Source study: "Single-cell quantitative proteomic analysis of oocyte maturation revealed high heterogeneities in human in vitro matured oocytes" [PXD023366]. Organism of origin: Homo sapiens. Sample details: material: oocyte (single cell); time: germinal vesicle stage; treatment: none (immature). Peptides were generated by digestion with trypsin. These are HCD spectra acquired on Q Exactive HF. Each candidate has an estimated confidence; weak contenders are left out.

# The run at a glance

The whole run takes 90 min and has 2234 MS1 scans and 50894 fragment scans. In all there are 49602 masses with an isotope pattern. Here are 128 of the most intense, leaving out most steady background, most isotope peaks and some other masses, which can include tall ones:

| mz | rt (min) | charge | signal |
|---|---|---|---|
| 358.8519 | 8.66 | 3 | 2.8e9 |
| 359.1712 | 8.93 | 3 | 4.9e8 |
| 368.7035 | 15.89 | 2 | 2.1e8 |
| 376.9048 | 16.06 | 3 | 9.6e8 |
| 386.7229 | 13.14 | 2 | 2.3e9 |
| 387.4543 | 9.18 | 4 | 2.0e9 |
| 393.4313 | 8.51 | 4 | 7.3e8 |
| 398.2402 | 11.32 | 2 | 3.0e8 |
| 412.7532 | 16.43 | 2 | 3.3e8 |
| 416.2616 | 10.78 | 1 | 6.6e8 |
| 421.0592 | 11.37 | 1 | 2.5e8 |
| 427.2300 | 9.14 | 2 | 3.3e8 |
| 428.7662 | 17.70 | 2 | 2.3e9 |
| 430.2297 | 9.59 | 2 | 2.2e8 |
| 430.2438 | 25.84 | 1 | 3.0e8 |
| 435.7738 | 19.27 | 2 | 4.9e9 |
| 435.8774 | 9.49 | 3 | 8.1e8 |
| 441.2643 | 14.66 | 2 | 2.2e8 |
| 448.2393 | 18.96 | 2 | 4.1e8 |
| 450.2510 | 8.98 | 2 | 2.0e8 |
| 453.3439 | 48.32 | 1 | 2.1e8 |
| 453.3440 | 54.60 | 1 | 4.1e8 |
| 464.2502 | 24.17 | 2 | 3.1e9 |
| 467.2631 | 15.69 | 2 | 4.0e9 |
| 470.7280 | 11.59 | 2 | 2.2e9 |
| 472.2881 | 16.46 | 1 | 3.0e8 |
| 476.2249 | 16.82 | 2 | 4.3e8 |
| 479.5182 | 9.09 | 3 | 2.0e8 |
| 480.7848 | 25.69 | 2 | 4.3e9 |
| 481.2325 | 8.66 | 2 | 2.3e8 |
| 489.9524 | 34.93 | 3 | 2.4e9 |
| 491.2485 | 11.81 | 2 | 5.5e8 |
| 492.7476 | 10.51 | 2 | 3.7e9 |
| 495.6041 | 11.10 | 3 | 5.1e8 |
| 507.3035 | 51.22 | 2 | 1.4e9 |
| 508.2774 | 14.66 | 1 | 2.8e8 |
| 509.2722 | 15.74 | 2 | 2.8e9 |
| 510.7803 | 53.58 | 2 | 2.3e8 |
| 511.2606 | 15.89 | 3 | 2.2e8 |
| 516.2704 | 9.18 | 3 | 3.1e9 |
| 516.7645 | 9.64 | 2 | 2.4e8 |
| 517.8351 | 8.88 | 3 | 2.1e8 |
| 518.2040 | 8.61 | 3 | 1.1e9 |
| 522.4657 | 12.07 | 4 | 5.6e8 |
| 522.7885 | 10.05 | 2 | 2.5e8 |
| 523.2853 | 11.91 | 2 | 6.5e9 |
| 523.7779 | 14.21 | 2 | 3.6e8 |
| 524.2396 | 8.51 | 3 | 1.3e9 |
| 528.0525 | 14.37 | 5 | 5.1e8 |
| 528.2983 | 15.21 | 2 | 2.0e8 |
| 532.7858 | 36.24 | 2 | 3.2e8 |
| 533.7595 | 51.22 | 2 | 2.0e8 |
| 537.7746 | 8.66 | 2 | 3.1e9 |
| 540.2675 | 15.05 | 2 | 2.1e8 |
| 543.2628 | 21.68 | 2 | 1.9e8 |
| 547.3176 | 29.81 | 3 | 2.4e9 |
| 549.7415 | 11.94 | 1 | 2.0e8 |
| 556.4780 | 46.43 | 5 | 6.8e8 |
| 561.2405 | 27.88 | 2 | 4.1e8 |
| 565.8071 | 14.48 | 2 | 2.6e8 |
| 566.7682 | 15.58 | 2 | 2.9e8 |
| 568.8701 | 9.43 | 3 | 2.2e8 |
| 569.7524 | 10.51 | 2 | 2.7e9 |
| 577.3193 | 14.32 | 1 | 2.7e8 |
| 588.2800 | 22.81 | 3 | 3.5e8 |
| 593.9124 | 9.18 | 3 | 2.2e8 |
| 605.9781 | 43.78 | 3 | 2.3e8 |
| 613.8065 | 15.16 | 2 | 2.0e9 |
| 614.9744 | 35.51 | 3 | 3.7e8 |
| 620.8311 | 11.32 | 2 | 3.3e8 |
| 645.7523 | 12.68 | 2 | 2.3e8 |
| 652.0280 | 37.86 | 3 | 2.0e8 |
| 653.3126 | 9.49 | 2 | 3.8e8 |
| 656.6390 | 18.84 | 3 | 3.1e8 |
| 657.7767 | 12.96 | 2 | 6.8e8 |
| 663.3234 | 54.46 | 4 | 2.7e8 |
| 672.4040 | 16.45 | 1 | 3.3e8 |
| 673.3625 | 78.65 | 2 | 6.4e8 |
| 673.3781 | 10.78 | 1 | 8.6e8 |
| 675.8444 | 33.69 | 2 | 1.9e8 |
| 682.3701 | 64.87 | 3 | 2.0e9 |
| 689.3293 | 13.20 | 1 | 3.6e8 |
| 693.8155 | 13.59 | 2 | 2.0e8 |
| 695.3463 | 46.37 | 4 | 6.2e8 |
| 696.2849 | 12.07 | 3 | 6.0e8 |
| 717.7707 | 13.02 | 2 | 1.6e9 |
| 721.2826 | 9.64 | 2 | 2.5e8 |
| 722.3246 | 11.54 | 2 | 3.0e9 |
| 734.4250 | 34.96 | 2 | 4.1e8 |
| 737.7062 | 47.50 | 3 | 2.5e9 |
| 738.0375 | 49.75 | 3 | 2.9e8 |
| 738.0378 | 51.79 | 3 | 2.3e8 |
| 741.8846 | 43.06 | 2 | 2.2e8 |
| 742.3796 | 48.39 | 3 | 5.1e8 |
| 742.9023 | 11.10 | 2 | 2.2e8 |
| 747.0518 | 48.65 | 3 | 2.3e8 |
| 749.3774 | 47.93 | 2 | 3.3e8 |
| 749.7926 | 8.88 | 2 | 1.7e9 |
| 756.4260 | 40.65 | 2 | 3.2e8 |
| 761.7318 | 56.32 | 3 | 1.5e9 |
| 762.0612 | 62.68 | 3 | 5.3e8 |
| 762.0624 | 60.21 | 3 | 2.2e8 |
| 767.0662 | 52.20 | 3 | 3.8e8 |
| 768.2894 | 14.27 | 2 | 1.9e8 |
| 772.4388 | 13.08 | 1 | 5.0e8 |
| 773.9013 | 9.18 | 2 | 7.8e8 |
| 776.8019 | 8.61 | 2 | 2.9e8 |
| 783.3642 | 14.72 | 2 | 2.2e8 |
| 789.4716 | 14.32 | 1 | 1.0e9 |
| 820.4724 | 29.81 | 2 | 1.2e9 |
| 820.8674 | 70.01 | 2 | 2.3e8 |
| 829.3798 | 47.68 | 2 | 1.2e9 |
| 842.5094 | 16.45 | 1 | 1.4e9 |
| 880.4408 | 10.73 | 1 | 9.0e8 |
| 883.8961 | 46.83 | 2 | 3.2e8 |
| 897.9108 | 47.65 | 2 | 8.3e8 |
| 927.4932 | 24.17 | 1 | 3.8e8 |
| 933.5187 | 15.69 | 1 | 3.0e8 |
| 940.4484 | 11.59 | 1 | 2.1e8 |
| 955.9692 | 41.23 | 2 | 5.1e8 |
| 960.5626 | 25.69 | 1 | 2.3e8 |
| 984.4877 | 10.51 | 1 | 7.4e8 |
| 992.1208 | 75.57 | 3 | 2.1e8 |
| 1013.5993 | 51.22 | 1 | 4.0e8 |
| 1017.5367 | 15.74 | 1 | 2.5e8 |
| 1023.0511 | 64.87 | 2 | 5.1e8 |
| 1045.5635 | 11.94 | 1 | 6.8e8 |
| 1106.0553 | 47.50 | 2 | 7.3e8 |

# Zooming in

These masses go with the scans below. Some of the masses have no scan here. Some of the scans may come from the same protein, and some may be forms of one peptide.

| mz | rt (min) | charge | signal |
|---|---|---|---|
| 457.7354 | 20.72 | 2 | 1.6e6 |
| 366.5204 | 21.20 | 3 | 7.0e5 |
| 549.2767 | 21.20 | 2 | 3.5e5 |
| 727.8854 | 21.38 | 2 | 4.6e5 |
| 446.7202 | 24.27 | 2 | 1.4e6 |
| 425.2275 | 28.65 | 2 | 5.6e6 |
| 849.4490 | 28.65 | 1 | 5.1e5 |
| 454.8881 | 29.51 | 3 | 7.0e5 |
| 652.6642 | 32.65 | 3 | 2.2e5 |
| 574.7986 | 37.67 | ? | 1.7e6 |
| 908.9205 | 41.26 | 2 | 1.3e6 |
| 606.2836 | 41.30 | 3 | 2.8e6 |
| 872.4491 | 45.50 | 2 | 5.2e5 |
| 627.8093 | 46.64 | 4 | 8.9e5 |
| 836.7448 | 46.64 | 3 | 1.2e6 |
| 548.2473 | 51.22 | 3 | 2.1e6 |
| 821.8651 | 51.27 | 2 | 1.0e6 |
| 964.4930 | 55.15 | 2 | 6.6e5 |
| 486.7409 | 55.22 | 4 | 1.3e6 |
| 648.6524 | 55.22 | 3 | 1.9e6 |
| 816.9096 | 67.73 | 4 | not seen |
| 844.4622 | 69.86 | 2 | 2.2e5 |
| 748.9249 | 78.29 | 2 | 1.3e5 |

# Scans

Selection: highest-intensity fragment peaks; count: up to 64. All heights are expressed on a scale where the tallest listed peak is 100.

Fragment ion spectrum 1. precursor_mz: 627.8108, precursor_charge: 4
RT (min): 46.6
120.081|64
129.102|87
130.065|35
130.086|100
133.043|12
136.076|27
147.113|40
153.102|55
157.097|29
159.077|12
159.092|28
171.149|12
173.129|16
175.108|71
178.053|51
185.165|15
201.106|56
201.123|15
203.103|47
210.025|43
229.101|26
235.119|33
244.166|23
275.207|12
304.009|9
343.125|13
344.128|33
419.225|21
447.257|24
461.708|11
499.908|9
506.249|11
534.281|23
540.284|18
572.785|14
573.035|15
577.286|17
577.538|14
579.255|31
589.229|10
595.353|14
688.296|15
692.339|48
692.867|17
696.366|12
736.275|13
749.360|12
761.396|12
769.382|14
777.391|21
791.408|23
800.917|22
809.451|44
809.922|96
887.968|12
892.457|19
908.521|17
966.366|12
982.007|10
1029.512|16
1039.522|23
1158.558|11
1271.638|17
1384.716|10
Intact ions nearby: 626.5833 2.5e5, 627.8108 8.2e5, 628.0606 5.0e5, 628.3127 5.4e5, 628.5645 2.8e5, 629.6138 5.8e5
Peptide matches:
  TTPMDSTGVPHILEHTVLC[+57.0215]GSQK	high, 99%
Labelled peaks: y1 +K at 147.113; y4 +GSQ at 419.225; y5 +C[+57.0215] at 579.255; y6 +L at 692.339; y7 +V at 791.408; y8 +T at 892.457; y9 +H at 1029.512; y10 +E at 1158.558; y11 +L at 1271.638; y12 +I at 1384.716; y12++ at 692.867; y13++ +H at 761.396; y14++ +P at 809.922; y14+++ at 540.284; y16++ +GV at 887.968; y18++ +ST at 982.007; y19++ +D at 1039.522; y21+++ +PM at 769.382; y21++++ at 577.286; b2 +TT at 203.103; y1-H2O at 129.102; y1-NH3 at 130.086; y14-H2O++ at 800.917; a2 at 175.108; int GV at 157.097; int TG at 159.077; int TV-CO at 173.129; int PM-CO at 201.106; int TV at 201.123; int PM at 229.101; int PH at 235.119; int PMD at 344.128; int PMDSTG at 589.229; imm(C(cam)) at 133.043; y21++++ M+1 at 577.538

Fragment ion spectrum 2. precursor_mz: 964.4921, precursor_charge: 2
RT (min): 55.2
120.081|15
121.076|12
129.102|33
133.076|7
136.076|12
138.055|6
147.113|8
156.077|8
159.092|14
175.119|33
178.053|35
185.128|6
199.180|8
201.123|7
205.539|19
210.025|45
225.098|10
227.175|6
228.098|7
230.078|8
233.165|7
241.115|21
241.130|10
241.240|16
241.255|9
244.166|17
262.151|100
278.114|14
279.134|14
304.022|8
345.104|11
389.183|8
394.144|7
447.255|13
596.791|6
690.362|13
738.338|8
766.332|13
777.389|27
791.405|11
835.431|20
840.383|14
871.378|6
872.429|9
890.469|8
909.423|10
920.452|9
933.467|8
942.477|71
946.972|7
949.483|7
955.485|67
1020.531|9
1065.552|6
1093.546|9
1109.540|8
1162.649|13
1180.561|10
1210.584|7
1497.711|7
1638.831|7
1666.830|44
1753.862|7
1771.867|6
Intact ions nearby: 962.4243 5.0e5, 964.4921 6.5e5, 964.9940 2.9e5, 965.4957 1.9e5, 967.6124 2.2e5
Peptide matches:
  LATQSNEITIPVTFESR, carrying a sodium ion in place of a proton (+21.982 Da) at an undetermined site	low, 40%
Labelled peaks: y1 +R at 175.119; y2 +S at 262.151; y7 at 835.431; y10 +ITI at 1162.649; y15++ at 872.429; b2 +LA at 185.128; b7 at 766.332; b10 +ITI at 1093.546; b15 at 1666.830; b16 +S at 1753.862; y13-NH3 at 1497.711; a7 at 738.338; a10 at 1065.552; a15 at 1638.831; parent-H2O++ at 955.485; imm(F) at 120.081

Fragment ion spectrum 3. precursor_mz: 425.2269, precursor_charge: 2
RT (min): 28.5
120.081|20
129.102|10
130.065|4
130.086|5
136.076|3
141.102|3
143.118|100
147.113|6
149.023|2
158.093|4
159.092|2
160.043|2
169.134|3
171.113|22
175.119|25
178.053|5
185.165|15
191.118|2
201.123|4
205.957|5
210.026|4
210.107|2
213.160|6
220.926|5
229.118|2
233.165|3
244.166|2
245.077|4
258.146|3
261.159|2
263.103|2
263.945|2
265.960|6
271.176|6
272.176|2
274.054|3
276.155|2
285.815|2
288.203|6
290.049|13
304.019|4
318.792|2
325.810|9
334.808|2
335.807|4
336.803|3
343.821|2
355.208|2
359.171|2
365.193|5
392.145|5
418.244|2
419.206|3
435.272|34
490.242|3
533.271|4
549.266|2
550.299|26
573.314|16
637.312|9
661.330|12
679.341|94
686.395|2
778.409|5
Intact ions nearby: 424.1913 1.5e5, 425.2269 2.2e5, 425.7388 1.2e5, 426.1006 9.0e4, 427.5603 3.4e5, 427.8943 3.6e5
Peptide matches:
  AVEDFLR	high, 99%
Labelled peaks: y1 +R at 175.119; y2 +L at 288.203; y3 +F at 435.272; y4 +D at 550.299; y5 +E at 679.341; y6 +V at 778.409; b2 +AV at 171.113; y1-NH3 at 158.093; y2-NH3 at 271.176; y3-NH3 at 418.244; y4-NH3 at 533.271; y5-H2O at 661.330; a2 at 143.118; int VE-CO at 201.123; int VE at 229.118; int FL-CO at 233.165; int ED at 245.077; int FL at 261.159; int DF at 263.103; int EDF at 392.145; imm(F) at 120.081

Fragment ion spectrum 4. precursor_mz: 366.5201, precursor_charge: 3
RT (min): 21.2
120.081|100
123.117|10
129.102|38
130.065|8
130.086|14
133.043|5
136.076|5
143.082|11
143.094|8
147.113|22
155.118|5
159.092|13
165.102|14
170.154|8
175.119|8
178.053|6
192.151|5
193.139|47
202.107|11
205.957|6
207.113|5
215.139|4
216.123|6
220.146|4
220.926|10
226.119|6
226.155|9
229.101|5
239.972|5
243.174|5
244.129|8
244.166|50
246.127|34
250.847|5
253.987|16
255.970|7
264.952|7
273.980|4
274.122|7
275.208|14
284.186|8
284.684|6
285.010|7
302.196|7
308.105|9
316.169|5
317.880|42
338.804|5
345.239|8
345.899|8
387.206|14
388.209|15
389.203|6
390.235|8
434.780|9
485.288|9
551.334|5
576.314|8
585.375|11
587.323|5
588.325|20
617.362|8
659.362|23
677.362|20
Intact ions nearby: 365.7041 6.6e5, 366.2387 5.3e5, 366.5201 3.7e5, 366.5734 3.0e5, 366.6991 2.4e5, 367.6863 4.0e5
Peptide matches:
  FC[+57.0215]ITWDKK	high, 99%
Labelled peaks: y1 +K at 147.113; y2 +K at 275.208; y3 +D at 390.235; y4 +W at 576.314; y5 +T at 677.362; b2 +FC[+57.0215] at 308.105; y1-H2O at 129.102; y1-NH3 at 130.086; imm(F) at 120.081; imm(C(cam)) at 133.043; imm(W) at 159.092

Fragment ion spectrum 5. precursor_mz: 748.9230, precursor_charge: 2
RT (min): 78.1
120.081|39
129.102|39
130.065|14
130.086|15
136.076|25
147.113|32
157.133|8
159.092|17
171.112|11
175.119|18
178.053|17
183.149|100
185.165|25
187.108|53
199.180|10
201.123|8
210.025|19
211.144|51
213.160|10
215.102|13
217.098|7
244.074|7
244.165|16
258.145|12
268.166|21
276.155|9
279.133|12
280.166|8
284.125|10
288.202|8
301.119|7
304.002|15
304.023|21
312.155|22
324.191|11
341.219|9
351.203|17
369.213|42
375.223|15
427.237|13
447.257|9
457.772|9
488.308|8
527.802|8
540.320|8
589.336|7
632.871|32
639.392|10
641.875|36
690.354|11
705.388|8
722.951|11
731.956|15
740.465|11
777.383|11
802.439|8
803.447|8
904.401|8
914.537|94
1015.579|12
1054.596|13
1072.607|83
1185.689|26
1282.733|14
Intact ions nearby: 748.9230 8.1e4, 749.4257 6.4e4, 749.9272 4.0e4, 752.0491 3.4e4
Peptide matches:
  DVPLGTPLCIIVEK	high, 99%
Labelled peaks: y1 +K at 147.113; y2 +E at 276.155; y3 +V at 375.223; y4 +I at 488.308; y8 at 914.537; y8++ at 457.772; y9 +T at 1015.579; y10 +G at 1072.607; y11 +L at 1185.689; y12 +P at 1282.733; y12++ at 641.875; b2 +DV at 215.102; b3 +P at 312.155; y1-H2O at 129.102; y1-NH3 at 130.086; y2-H2O at 258.145; y10-H2O at 1054.596; y10-H2O++ at 527.802; y12-H2O++ at 632.871; a2 at 187.108; int PLG at 268.166; int PLGT at 369.213; int PLCI at 427.237; int PLCII at 540.320; int PLCIIV at 639.392

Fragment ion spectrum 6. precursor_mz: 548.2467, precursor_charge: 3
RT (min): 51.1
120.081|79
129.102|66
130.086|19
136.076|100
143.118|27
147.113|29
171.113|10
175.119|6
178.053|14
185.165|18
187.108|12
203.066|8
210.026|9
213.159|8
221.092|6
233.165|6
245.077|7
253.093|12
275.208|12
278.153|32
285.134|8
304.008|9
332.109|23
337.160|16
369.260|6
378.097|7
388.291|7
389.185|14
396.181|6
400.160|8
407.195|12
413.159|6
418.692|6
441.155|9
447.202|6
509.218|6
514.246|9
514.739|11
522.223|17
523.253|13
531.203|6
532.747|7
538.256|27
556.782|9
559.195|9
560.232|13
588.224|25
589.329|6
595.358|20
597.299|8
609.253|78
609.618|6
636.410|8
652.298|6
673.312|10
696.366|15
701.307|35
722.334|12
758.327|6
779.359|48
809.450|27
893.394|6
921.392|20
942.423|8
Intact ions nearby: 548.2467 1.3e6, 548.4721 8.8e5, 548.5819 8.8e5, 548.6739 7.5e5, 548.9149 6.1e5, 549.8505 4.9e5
Peptide matches:
  GMDHFLYGLSDEMK	high, 99%
Labelled peaks: y1 +K at 147.113; y2 +M at 278.153; y3 +E at 407.195; y4 +D at 522.223; y5 +S at 609.253; y6 +L at 722.334; y7 +G at 779.359; y8 +Y at 942.423; b4 at 441.155; b5 +F at 588.224; b6 +L at 701.307; b8 +YG at 921.392; y1-H2O at 129.102; y1-NH3 at 130.086; y3-H2O at 389.185; a4 at 413.159; a5 at 560.232; a6 at 673.312; a8 at 893.394; int GL-CO at 143.118; int GL at 171.113; int SD at 203.066; int YG at 221.092; int DE at 245.077; int DH at 253.093; int HF at 285.134; int SDE at 332.109; int DHF at 400.160; int MDHF at 531.203; imm(F) at 120.081; imm(Y) at 136.076

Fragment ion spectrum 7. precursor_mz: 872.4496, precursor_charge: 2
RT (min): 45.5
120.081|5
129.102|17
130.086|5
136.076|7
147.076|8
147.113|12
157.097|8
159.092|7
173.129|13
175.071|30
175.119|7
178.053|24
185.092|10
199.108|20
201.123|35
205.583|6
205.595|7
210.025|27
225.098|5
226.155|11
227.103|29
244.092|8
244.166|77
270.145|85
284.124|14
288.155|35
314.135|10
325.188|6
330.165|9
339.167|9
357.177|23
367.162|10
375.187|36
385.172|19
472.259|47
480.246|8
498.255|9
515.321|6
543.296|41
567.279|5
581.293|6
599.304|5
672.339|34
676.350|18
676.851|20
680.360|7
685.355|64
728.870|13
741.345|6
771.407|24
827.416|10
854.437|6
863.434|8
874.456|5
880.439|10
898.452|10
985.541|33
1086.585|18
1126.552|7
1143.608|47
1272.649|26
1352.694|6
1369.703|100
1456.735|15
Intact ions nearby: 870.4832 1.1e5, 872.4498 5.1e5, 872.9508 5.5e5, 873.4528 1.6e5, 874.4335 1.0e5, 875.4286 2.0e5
Peptide matches:
  SSLSPEGTLTVEAPMPK	high, 99%
Labelled peaks: y1 +K at 147.113; y2 +P at 244.166; y4 +PM at 472.259; y5 +A at 543.296; y6 +E at 672.339; y7 +V at 771.407; y9 +LT at 985.541; y10 +T at 1086.585; y11 +G at 1143.608; y13++ +PE at 685.355; y14 +S at 1456.735; y14++ at 728.870; b2 +SS at 175.071; b3 +L at 288.155; b4 +S at 375.187; y1-H2O at 129.102; y1-NH3 at 130.086; y2-H2O at 226.155; y13-H2O++ at 676.350; b3-H2O at 270.145; b4-H2O at 357.177; b8-H2O at 741.345; a2 at 147.076; parent-H2O++ at 863.434; int SP-CO at 157.097; int SL-CO at 173.129; int SP at 185.092; int PE-CO at 199.108; int SL at 201.123; int PE at 227.103; int PEG at 284.124; int SPE at 314.135; int TVE at 330.165; int PEGT at 385.172; int PEGTL at 498.255; int PEGTLT at 599.304; y13-H2O++ M+1 at 676.851

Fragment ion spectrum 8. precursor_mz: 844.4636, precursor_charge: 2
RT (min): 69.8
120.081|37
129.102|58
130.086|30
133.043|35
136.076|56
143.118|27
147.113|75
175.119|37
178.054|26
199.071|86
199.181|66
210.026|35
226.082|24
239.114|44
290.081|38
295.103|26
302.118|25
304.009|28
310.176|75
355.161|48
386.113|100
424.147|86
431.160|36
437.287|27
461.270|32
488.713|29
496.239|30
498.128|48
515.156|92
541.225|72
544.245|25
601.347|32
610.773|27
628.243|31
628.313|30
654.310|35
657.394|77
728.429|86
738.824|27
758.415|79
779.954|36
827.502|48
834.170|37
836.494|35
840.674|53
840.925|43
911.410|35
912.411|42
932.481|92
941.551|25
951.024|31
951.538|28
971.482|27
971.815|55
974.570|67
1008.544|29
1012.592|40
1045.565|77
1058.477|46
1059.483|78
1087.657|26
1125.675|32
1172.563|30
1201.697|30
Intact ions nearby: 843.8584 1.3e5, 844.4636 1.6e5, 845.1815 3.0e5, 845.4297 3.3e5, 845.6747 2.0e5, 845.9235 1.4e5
Peptide matches:
  LPC[+57.0215]TELFVAPVGVASK	fairly high, 90%
Labelled peaks: y1 +K at 147.113; y5 at 461.270; y7 +PV at 657.394; y8 +A at 728.429; y9 +V at 827.502; y10 +F at 974.570; y11 +L at 1087.657; y1-H2O at 129.102; y1-NH3 at 130.086; imm(F) at 120.081; imm(C(cam)) at 133.043

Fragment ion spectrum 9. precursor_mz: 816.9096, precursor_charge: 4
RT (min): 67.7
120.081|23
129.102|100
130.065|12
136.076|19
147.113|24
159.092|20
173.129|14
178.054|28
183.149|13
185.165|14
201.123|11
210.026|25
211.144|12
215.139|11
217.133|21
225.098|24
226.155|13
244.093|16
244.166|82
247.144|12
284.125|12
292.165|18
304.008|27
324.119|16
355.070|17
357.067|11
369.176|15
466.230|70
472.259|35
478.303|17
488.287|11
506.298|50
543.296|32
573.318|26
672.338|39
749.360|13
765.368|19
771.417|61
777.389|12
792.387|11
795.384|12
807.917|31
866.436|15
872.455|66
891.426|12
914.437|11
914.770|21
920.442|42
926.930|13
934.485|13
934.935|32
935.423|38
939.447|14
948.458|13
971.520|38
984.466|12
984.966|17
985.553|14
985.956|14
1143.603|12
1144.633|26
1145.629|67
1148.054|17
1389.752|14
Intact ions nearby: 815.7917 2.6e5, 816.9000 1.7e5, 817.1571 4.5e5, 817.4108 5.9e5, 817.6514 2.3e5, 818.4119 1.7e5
Relative to scan 7, this peptide measures about 1520.72 Da heavier. Recurring here: that scan's y1, y2, y4, y5, y6 and y11.
Peptide matches:
  KYTLPPGVDPTQVSSSLSPEGTLTVEAPMPK + a potassium ion in place of a proton (+37.956 Da) (site open)	fairly high, 90%
Labelled peaks: y1 +K at 147.113; y2 +P at 244.166; y4 +PM at 472.259; y5 +A at 543.296; y6 +E at 672.338; y8 +TV at 872.455; y11 +GTL at 1143.603; y17++ at 891.426; y18++ +S at 934.935; y19++ +V at 984.466; b2 +KY at 292.165; b4 +TL at 506.298; b9 at 971.520; y1-H2O at 129.102; y2-H2O at 226.155; y15-H2O++ at 795.384; b4-H2O at 488.287; b15-NH3++ at 777.389; a4 at 478.303; int PGVD at 369.176; int PPGVD at 466.230; imm(Y) at 136.076; y19++ M+1 at 984.966

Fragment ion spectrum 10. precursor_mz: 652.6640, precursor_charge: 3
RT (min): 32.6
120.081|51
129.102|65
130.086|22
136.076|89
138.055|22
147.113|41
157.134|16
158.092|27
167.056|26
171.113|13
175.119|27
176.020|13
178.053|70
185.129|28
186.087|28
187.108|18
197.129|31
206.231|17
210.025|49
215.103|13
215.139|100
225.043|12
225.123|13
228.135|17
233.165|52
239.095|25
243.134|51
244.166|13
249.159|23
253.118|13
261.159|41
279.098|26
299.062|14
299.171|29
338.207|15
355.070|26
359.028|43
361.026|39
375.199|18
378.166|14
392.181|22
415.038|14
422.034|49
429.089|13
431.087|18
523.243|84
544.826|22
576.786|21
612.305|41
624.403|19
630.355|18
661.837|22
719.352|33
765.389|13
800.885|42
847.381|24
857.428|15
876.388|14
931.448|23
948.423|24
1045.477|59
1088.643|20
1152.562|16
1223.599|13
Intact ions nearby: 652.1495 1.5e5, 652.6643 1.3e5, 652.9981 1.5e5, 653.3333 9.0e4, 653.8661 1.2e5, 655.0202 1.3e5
Peptide matches:
  ELLYDVAGSDKYQVNNK	high, 99%
Labelled peaks: y1 +K at 147.113; y2 +N at 261.159; y3 +N at 375.199; y6 +YQV at 765.389; y10 at 1152.562; y10++ at 576.786; y11 +A at 1223.599; y11++ at 612.305; y12++ +V at 661.837; y13++ +D at 719.352; y14++ +Y at 800.885; y15++ +L at 857.428; b2 +EL at 243.134; y1-H2O at 129.102; y1-NH3 at 130.086; b2-H2O at 225.123; b3-H2O at 338.207; b10-H2O at 1045.477; a2 at 215.139; int VAG at 228.135; int YDV at 378.166; int LYD at 392.181; imm(Y) at 136.076

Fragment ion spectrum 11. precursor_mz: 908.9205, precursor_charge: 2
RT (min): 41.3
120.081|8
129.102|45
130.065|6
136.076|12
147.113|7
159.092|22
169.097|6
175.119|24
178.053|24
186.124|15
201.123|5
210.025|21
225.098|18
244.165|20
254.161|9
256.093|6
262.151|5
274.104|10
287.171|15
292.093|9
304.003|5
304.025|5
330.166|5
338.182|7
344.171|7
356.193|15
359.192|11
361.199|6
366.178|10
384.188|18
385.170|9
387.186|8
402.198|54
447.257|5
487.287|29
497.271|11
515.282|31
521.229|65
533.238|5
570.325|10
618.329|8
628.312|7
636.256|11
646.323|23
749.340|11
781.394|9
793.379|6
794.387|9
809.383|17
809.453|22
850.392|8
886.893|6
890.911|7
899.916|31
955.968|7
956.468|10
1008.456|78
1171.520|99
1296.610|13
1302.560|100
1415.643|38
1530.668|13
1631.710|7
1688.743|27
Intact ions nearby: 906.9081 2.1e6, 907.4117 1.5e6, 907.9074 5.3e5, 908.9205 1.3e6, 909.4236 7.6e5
Peptide matches:
  KGTDIMYTGTLDC[+57.0215]WR	high, 99%
Labelled peaks: y1 +R at 175.119; y2 +W at 361.199; y3 +C[+57.0215] at 521.229; y4 +D at 636.256; y5 +L at 749.340; y6 +T at 850.392; y8 +TG at 1008.456; y9 +Y at 1171.520; y10 +M at 1302.560; y11 +I at 1415.643; y12 +D at 1530.668; y13 +T at 1631.710; y14 +G at 1688.743; b2 +KG at 186.124; b3 +T at 287.171; b4 +D at 402.198; b5 +I at 515.282; b6 +M at 646.323; b7 +Y at 809.383; b12 at 1296.610; y2-NH3 at 344.171; b2-NH3 at 169.097; b4-H2O at 384.188; b4-NH3 at 385.170; b5-H2O at 497.271; b6-H2O at 628.312; a5 at 487.287; a6 at 618.329; a7 at 781.394; parent-H2O++ at 899.916; int GTD-H2O at 256.093; int GTD at 274.104; int TDI at 330.166; int GTDI at 387.186; imm(Y) at 136.076; imm(W) at 159.092

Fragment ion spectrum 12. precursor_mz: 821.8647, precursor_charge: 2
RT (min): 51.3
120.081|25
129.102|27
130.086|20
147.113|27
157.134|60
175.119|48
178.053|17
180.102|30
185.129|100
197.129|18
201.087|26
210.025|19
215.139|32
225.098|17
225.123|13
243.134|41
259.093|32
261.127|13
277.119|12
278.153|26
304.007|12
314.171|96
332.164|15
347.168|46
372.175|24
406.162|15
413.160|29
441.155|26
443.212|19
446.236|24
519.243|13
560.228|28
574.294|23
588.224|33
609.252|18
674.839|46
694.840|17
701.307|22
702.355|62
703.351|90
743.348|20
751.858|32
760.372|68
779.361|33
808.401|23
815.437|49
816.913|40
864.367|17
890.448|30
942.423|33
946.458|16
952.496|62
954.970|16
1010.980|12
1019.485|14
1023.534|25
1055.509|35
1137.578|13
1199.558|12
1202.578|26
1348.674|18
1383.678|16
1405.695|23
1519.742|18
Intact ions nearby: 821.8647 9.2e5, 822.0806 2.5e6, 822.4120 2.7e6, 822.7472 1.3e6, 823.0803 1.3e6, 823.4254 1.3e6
The same neutral mass as scan 6, in a different charge state and at about the same time. Shared peaks include scan 6's b4, b5, b6, y1, y2, y5, y7 and y8.
Peptide matches:
  GMDHFLYGLSDEMK	high, 99%
Labelled peaks: y1 +K at 147.113; y2 +M at 278.153; y5 +SDE at 609.252; y7 +GL at 779.361; y8 +Y at 942.423; y9 +L at 1055.509; y10 +F at 1202.578; b4 at 441.155; b5 +F at 588.224; b6 +L at 701.307; b7 +Y at 864.367; y1-H2O at 129.102; y1-NH3 at 130.086; y2-NH3 at 261.127; a4 at 413.160; a5 at 560.228; imm(F) at 120.081

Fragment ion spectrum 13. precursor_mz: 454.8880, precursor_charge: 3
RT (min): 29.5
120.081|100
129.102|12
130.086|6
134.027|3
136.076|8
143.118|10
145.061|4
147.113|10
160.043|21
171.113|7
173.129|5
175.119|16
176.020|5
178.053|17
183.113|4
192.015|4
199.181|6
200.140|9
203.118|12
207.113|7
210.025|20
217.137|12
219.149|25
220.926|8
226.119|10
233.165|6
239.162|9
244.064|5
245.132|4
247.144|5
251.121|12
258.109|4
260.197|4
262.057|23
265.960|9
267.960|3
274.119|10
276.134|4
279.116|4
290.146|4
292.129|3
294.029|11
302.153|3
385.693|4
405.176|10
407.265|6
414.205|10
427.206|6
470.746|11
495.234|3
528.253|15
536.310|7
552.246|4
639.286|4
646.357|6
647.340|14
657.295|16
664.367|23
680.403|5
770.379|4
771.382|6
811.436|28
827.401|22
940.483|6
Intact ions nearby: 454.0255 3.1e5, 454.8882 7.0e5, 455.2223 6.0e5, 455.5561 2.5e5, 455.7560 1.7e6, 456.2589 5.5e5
Peptide matches:
  GSFMLGLETHDR	high, 99%
Labelled peaks: y1 +R at 175.119; y2 +D at 290.146; y3 +H at 427.206; y4 +T at 528.253; y5 +E at 657.295; y6 +L at 770.379; y6++ at 385.693; y7 +G at 827.401; y7++ at 414.205; y8 +L at 940.483; y8++ at 470.746; b2 +GS at 145.061; b3 +F at 292.129; y5-H2O at 639.286; b3-H2O at 274.119; int MLG at 302.153; imm(F) at 120.081
Probably co-isolated: VFQEFIK/2 at m/z 455.76, with y1 at 147.113; b2 at 247.144; y2 at 260.197; y3 at 407.265; y4 at 536.310; y5 at 664.367; y6 at 811.436

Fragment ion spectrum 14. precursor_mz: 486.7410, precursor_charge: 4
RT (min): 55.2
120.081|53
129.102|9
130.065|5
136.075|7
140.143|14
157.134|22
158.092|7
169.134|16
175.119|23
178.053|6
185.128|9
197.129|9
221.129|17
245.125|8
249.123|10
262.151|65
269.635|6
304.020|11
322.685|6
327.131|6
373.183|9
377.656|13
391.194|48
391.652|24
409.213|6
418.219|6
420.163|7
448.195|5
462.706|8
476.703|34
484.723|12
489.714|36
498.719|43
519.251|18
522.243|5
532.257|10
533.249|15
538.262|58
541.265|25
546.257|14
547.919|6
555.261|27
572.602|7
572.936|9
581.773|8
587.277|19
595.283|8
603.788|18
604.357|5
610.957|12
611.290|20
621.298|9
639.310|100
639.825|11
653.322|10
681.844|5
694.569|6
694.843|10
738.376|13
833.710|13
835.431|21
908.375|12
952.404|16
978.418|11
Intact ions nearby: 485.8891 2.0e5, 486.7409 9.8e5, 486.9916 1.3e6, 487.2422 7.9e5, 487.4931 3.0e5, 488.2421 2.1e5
Peptide matches:
  LATQSNEITIPVTFESR and a calcium ion in place of two protons (+37.947 Da), position not fixed by the fragments	fairly high, 90%
Labelled peaks: y1 +R at 175.119; y2 +S at 262.151; y3 +E at 391.194; y4 +F at 538.262; y4++ at 269.635; y5 +T at 639.310; y6 +V at 738.376; y7 +P at 835.431; y7++ at 418.219; b2 +LA at 185.128; y1-NH3 at 158.092; y2-NH3 at 245.125; y3-H2O at 373.183; y5-H2O at 621.298; y7-H2O++ at 409.213; b9-H2O at 978.418; a2 at 157.134; int PV-CO at 169.134; int PV at 197.129; int TF-CO at 221.129; int TF at 249.123; imm(F) at 120.081

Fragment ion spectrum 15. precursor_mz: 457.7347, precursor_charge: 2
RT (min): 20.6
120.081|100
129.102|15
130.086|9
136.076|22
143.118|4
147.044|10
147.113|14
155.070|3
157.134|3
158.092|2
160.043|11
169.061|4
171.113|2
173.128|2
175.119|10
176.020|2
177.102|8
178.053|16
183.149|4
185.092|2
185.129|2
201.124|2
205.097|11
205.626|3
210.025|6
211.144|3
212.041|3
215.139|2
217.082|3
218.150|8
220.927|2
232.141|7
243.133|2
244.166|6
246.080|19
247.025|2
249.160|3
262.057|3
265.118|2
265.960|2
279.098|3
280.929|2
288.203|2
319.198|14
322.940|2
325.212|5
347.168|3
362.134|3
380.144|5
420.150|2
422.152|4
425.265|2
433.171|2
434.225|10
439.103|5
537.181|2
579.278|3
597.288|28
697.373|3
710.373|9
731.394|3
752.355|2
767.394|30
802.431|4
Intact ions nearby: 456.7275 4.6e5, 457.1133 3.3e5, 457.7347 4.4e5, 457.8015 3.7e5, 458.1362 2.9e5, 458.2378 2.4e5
Peptide matches:
  FGIYDTAK	high, 99%
Labelled peaks: y1 +K at 147.113; y2 +A at 218.150; y3 +T at 319.198; y4 +D at 434.225; y5 +Y at 597.288; y6 +I at 710.373; y7 +G at 767.394; b2 +FG at 205.097; y1-H2O at 129.102; y1-NH3 at 130.086; y2-NH3 at 201.124; y5-H2O at 579.278; a2 at 177.102; int GI-CO at 143.118; int GI at 171.113; int DT at 217.082; int YD at 279.098; int YDT-H2O at 362.134; int YDT at 380.144; imm(F) at 120.081; imm(Y) at 136.076

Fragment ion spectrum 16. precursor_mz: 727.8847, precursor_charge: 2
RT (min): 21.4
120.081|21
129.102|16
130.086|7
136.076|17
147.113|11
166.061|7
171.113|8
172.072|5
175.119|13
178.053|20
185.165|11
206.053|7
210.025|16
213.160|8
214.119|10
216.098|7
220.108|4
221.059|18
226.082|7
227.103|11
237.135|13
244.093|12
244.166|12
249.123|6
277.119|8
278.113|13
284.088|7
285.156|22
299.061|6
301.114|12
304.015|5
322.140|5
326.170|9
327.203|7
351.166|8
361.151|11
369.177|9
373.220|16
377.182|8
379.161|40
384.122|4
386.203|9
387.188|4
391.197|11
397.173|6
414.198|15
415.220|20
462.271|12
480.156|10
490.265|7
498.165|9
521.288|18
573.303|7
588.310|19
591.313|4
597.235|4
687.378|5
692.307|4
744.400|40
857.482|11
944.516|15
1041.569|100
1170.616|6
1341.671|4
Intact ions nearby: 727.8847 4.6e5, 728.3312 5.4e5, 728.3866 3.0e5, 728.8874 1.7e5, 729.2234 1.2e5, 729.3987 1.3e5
Peptide matches:
  IGNEPSLGVSQPTR	high, 99%
Labelled peaks: y1 +R at 175.119; y3 +PT at 373.220; y5 +SQ at 588.310; y6 +V at 687.378; y7 +G at 744.400; y8 +L at 857.482; y9 +S at 944.516; y10 +P at 1041.569; y10++ at 521.288; y11 +E at 1170.616; y13 +GN at 1341.671; b2 +IG at 171.113; b3 +N at 285.156; b4 +E at 414.198; b4-NH3 at 397.173; a4 at 386.203; int GNE at 301.114

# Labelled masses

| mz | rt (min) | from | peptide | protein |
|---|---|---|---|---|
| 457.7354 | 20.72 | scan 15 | FGIYDTAK | SLC25A5 |
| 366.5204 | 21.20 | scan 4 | FC[+57.0215]ITWDKK | NLRP14 |
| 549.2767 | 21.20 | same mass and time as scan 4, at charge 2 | FC[+57.0215]ITWDKK | NLRP14 |
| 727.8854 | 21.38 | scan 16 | IGNEPSLGVSQPTR | BCAT2 |
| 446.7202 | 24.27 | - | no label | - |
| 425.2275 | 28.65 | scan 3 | AVEDFLR | PITRM1 |
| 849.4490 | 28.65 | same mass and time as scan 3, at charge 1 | AVEDFLR | PITRM1 |
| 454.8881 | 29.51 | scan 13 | GSFMLGLETHDR | COPS5 |
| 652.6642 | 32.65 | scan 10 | ELLYDVAGSDKYQVNNK | PLAAT3 |
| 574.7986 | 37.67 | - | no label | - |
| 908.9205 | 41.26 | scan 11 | KGTDIMYTGTLDC[+57.0215]WR | SLC25A5 |
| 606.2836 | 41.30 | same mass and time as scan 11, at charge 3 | KGTDIMYTGTLDC[+57.0215]WR | SLC25A5 |
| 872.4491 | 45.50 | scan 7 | SSLSPEGTLTVEAPMPK | HSPB1 |
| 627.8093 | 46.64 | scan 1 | TTPMDSTGVPHILEHTVLC[+57.0215]GSQK | PITRM1 |
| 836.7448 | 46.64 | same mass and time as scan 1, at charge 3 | TTPMDSTGVPHILEHTVLC[+57.0215]GSQK | PITRM1 |
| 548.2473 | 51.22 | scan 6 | GMDHFLYGLSDEMK | PITRM1 |
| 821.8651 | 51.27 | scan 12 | GMDHFLYGLSDEMK | PITRM1 |
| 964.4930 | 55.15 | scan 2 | LATQSNEITIPVTFESR + a sodium ion in place of a proton (+21.982 Da) (site open) (only a guess) | HSPB1, if the peptide is right |
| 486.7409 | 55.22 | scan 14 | LATQSNEITIPVTFESR plus a calcium ion in place of two protons (+37.947 Da), site not determined | HSPB1 |
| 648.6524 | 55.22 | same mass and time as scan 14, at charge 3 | LATQSNEITIPVTFESR with a calcium ion in place of two protons (+37.947 Da) (unlocalised) | HSPB1 |
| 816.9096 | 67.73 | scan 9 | KYTLPPGVDPTQVSSSLSPEGTLTVEAPMPK + a potassium ion in place of a proton (+37.956 Da) (site open) | HSPB1 |
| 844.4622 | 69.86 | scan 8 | LPC[+57.0215]TELFVAPVGVASK | LAD1 |
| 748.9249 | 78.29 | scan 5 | DVPLGTPLCIIVEK | DLAT |

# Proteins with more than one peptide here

- Scans 1, 3, 6 and 12: 3 peptides of Presequence protease, mitochondrial (PITRM1, Q5JRX3). These scans cover residues 94-116, 795-801 and 973-986 of its 1037 residues.
- Scans 7, 9 and 14: 3 peptides of Heat shock protein beta-1 (HSPB1, P04792). These scans cover residues 141-188 of its 205 residues. Scan 2 may belong here too.
- Scans 11 and 15: 2 peptides of ADP/ATP translocase 2 (SLC25A5, P05141). These scans cover residues 192-199 and 245-259 of its 298 residues.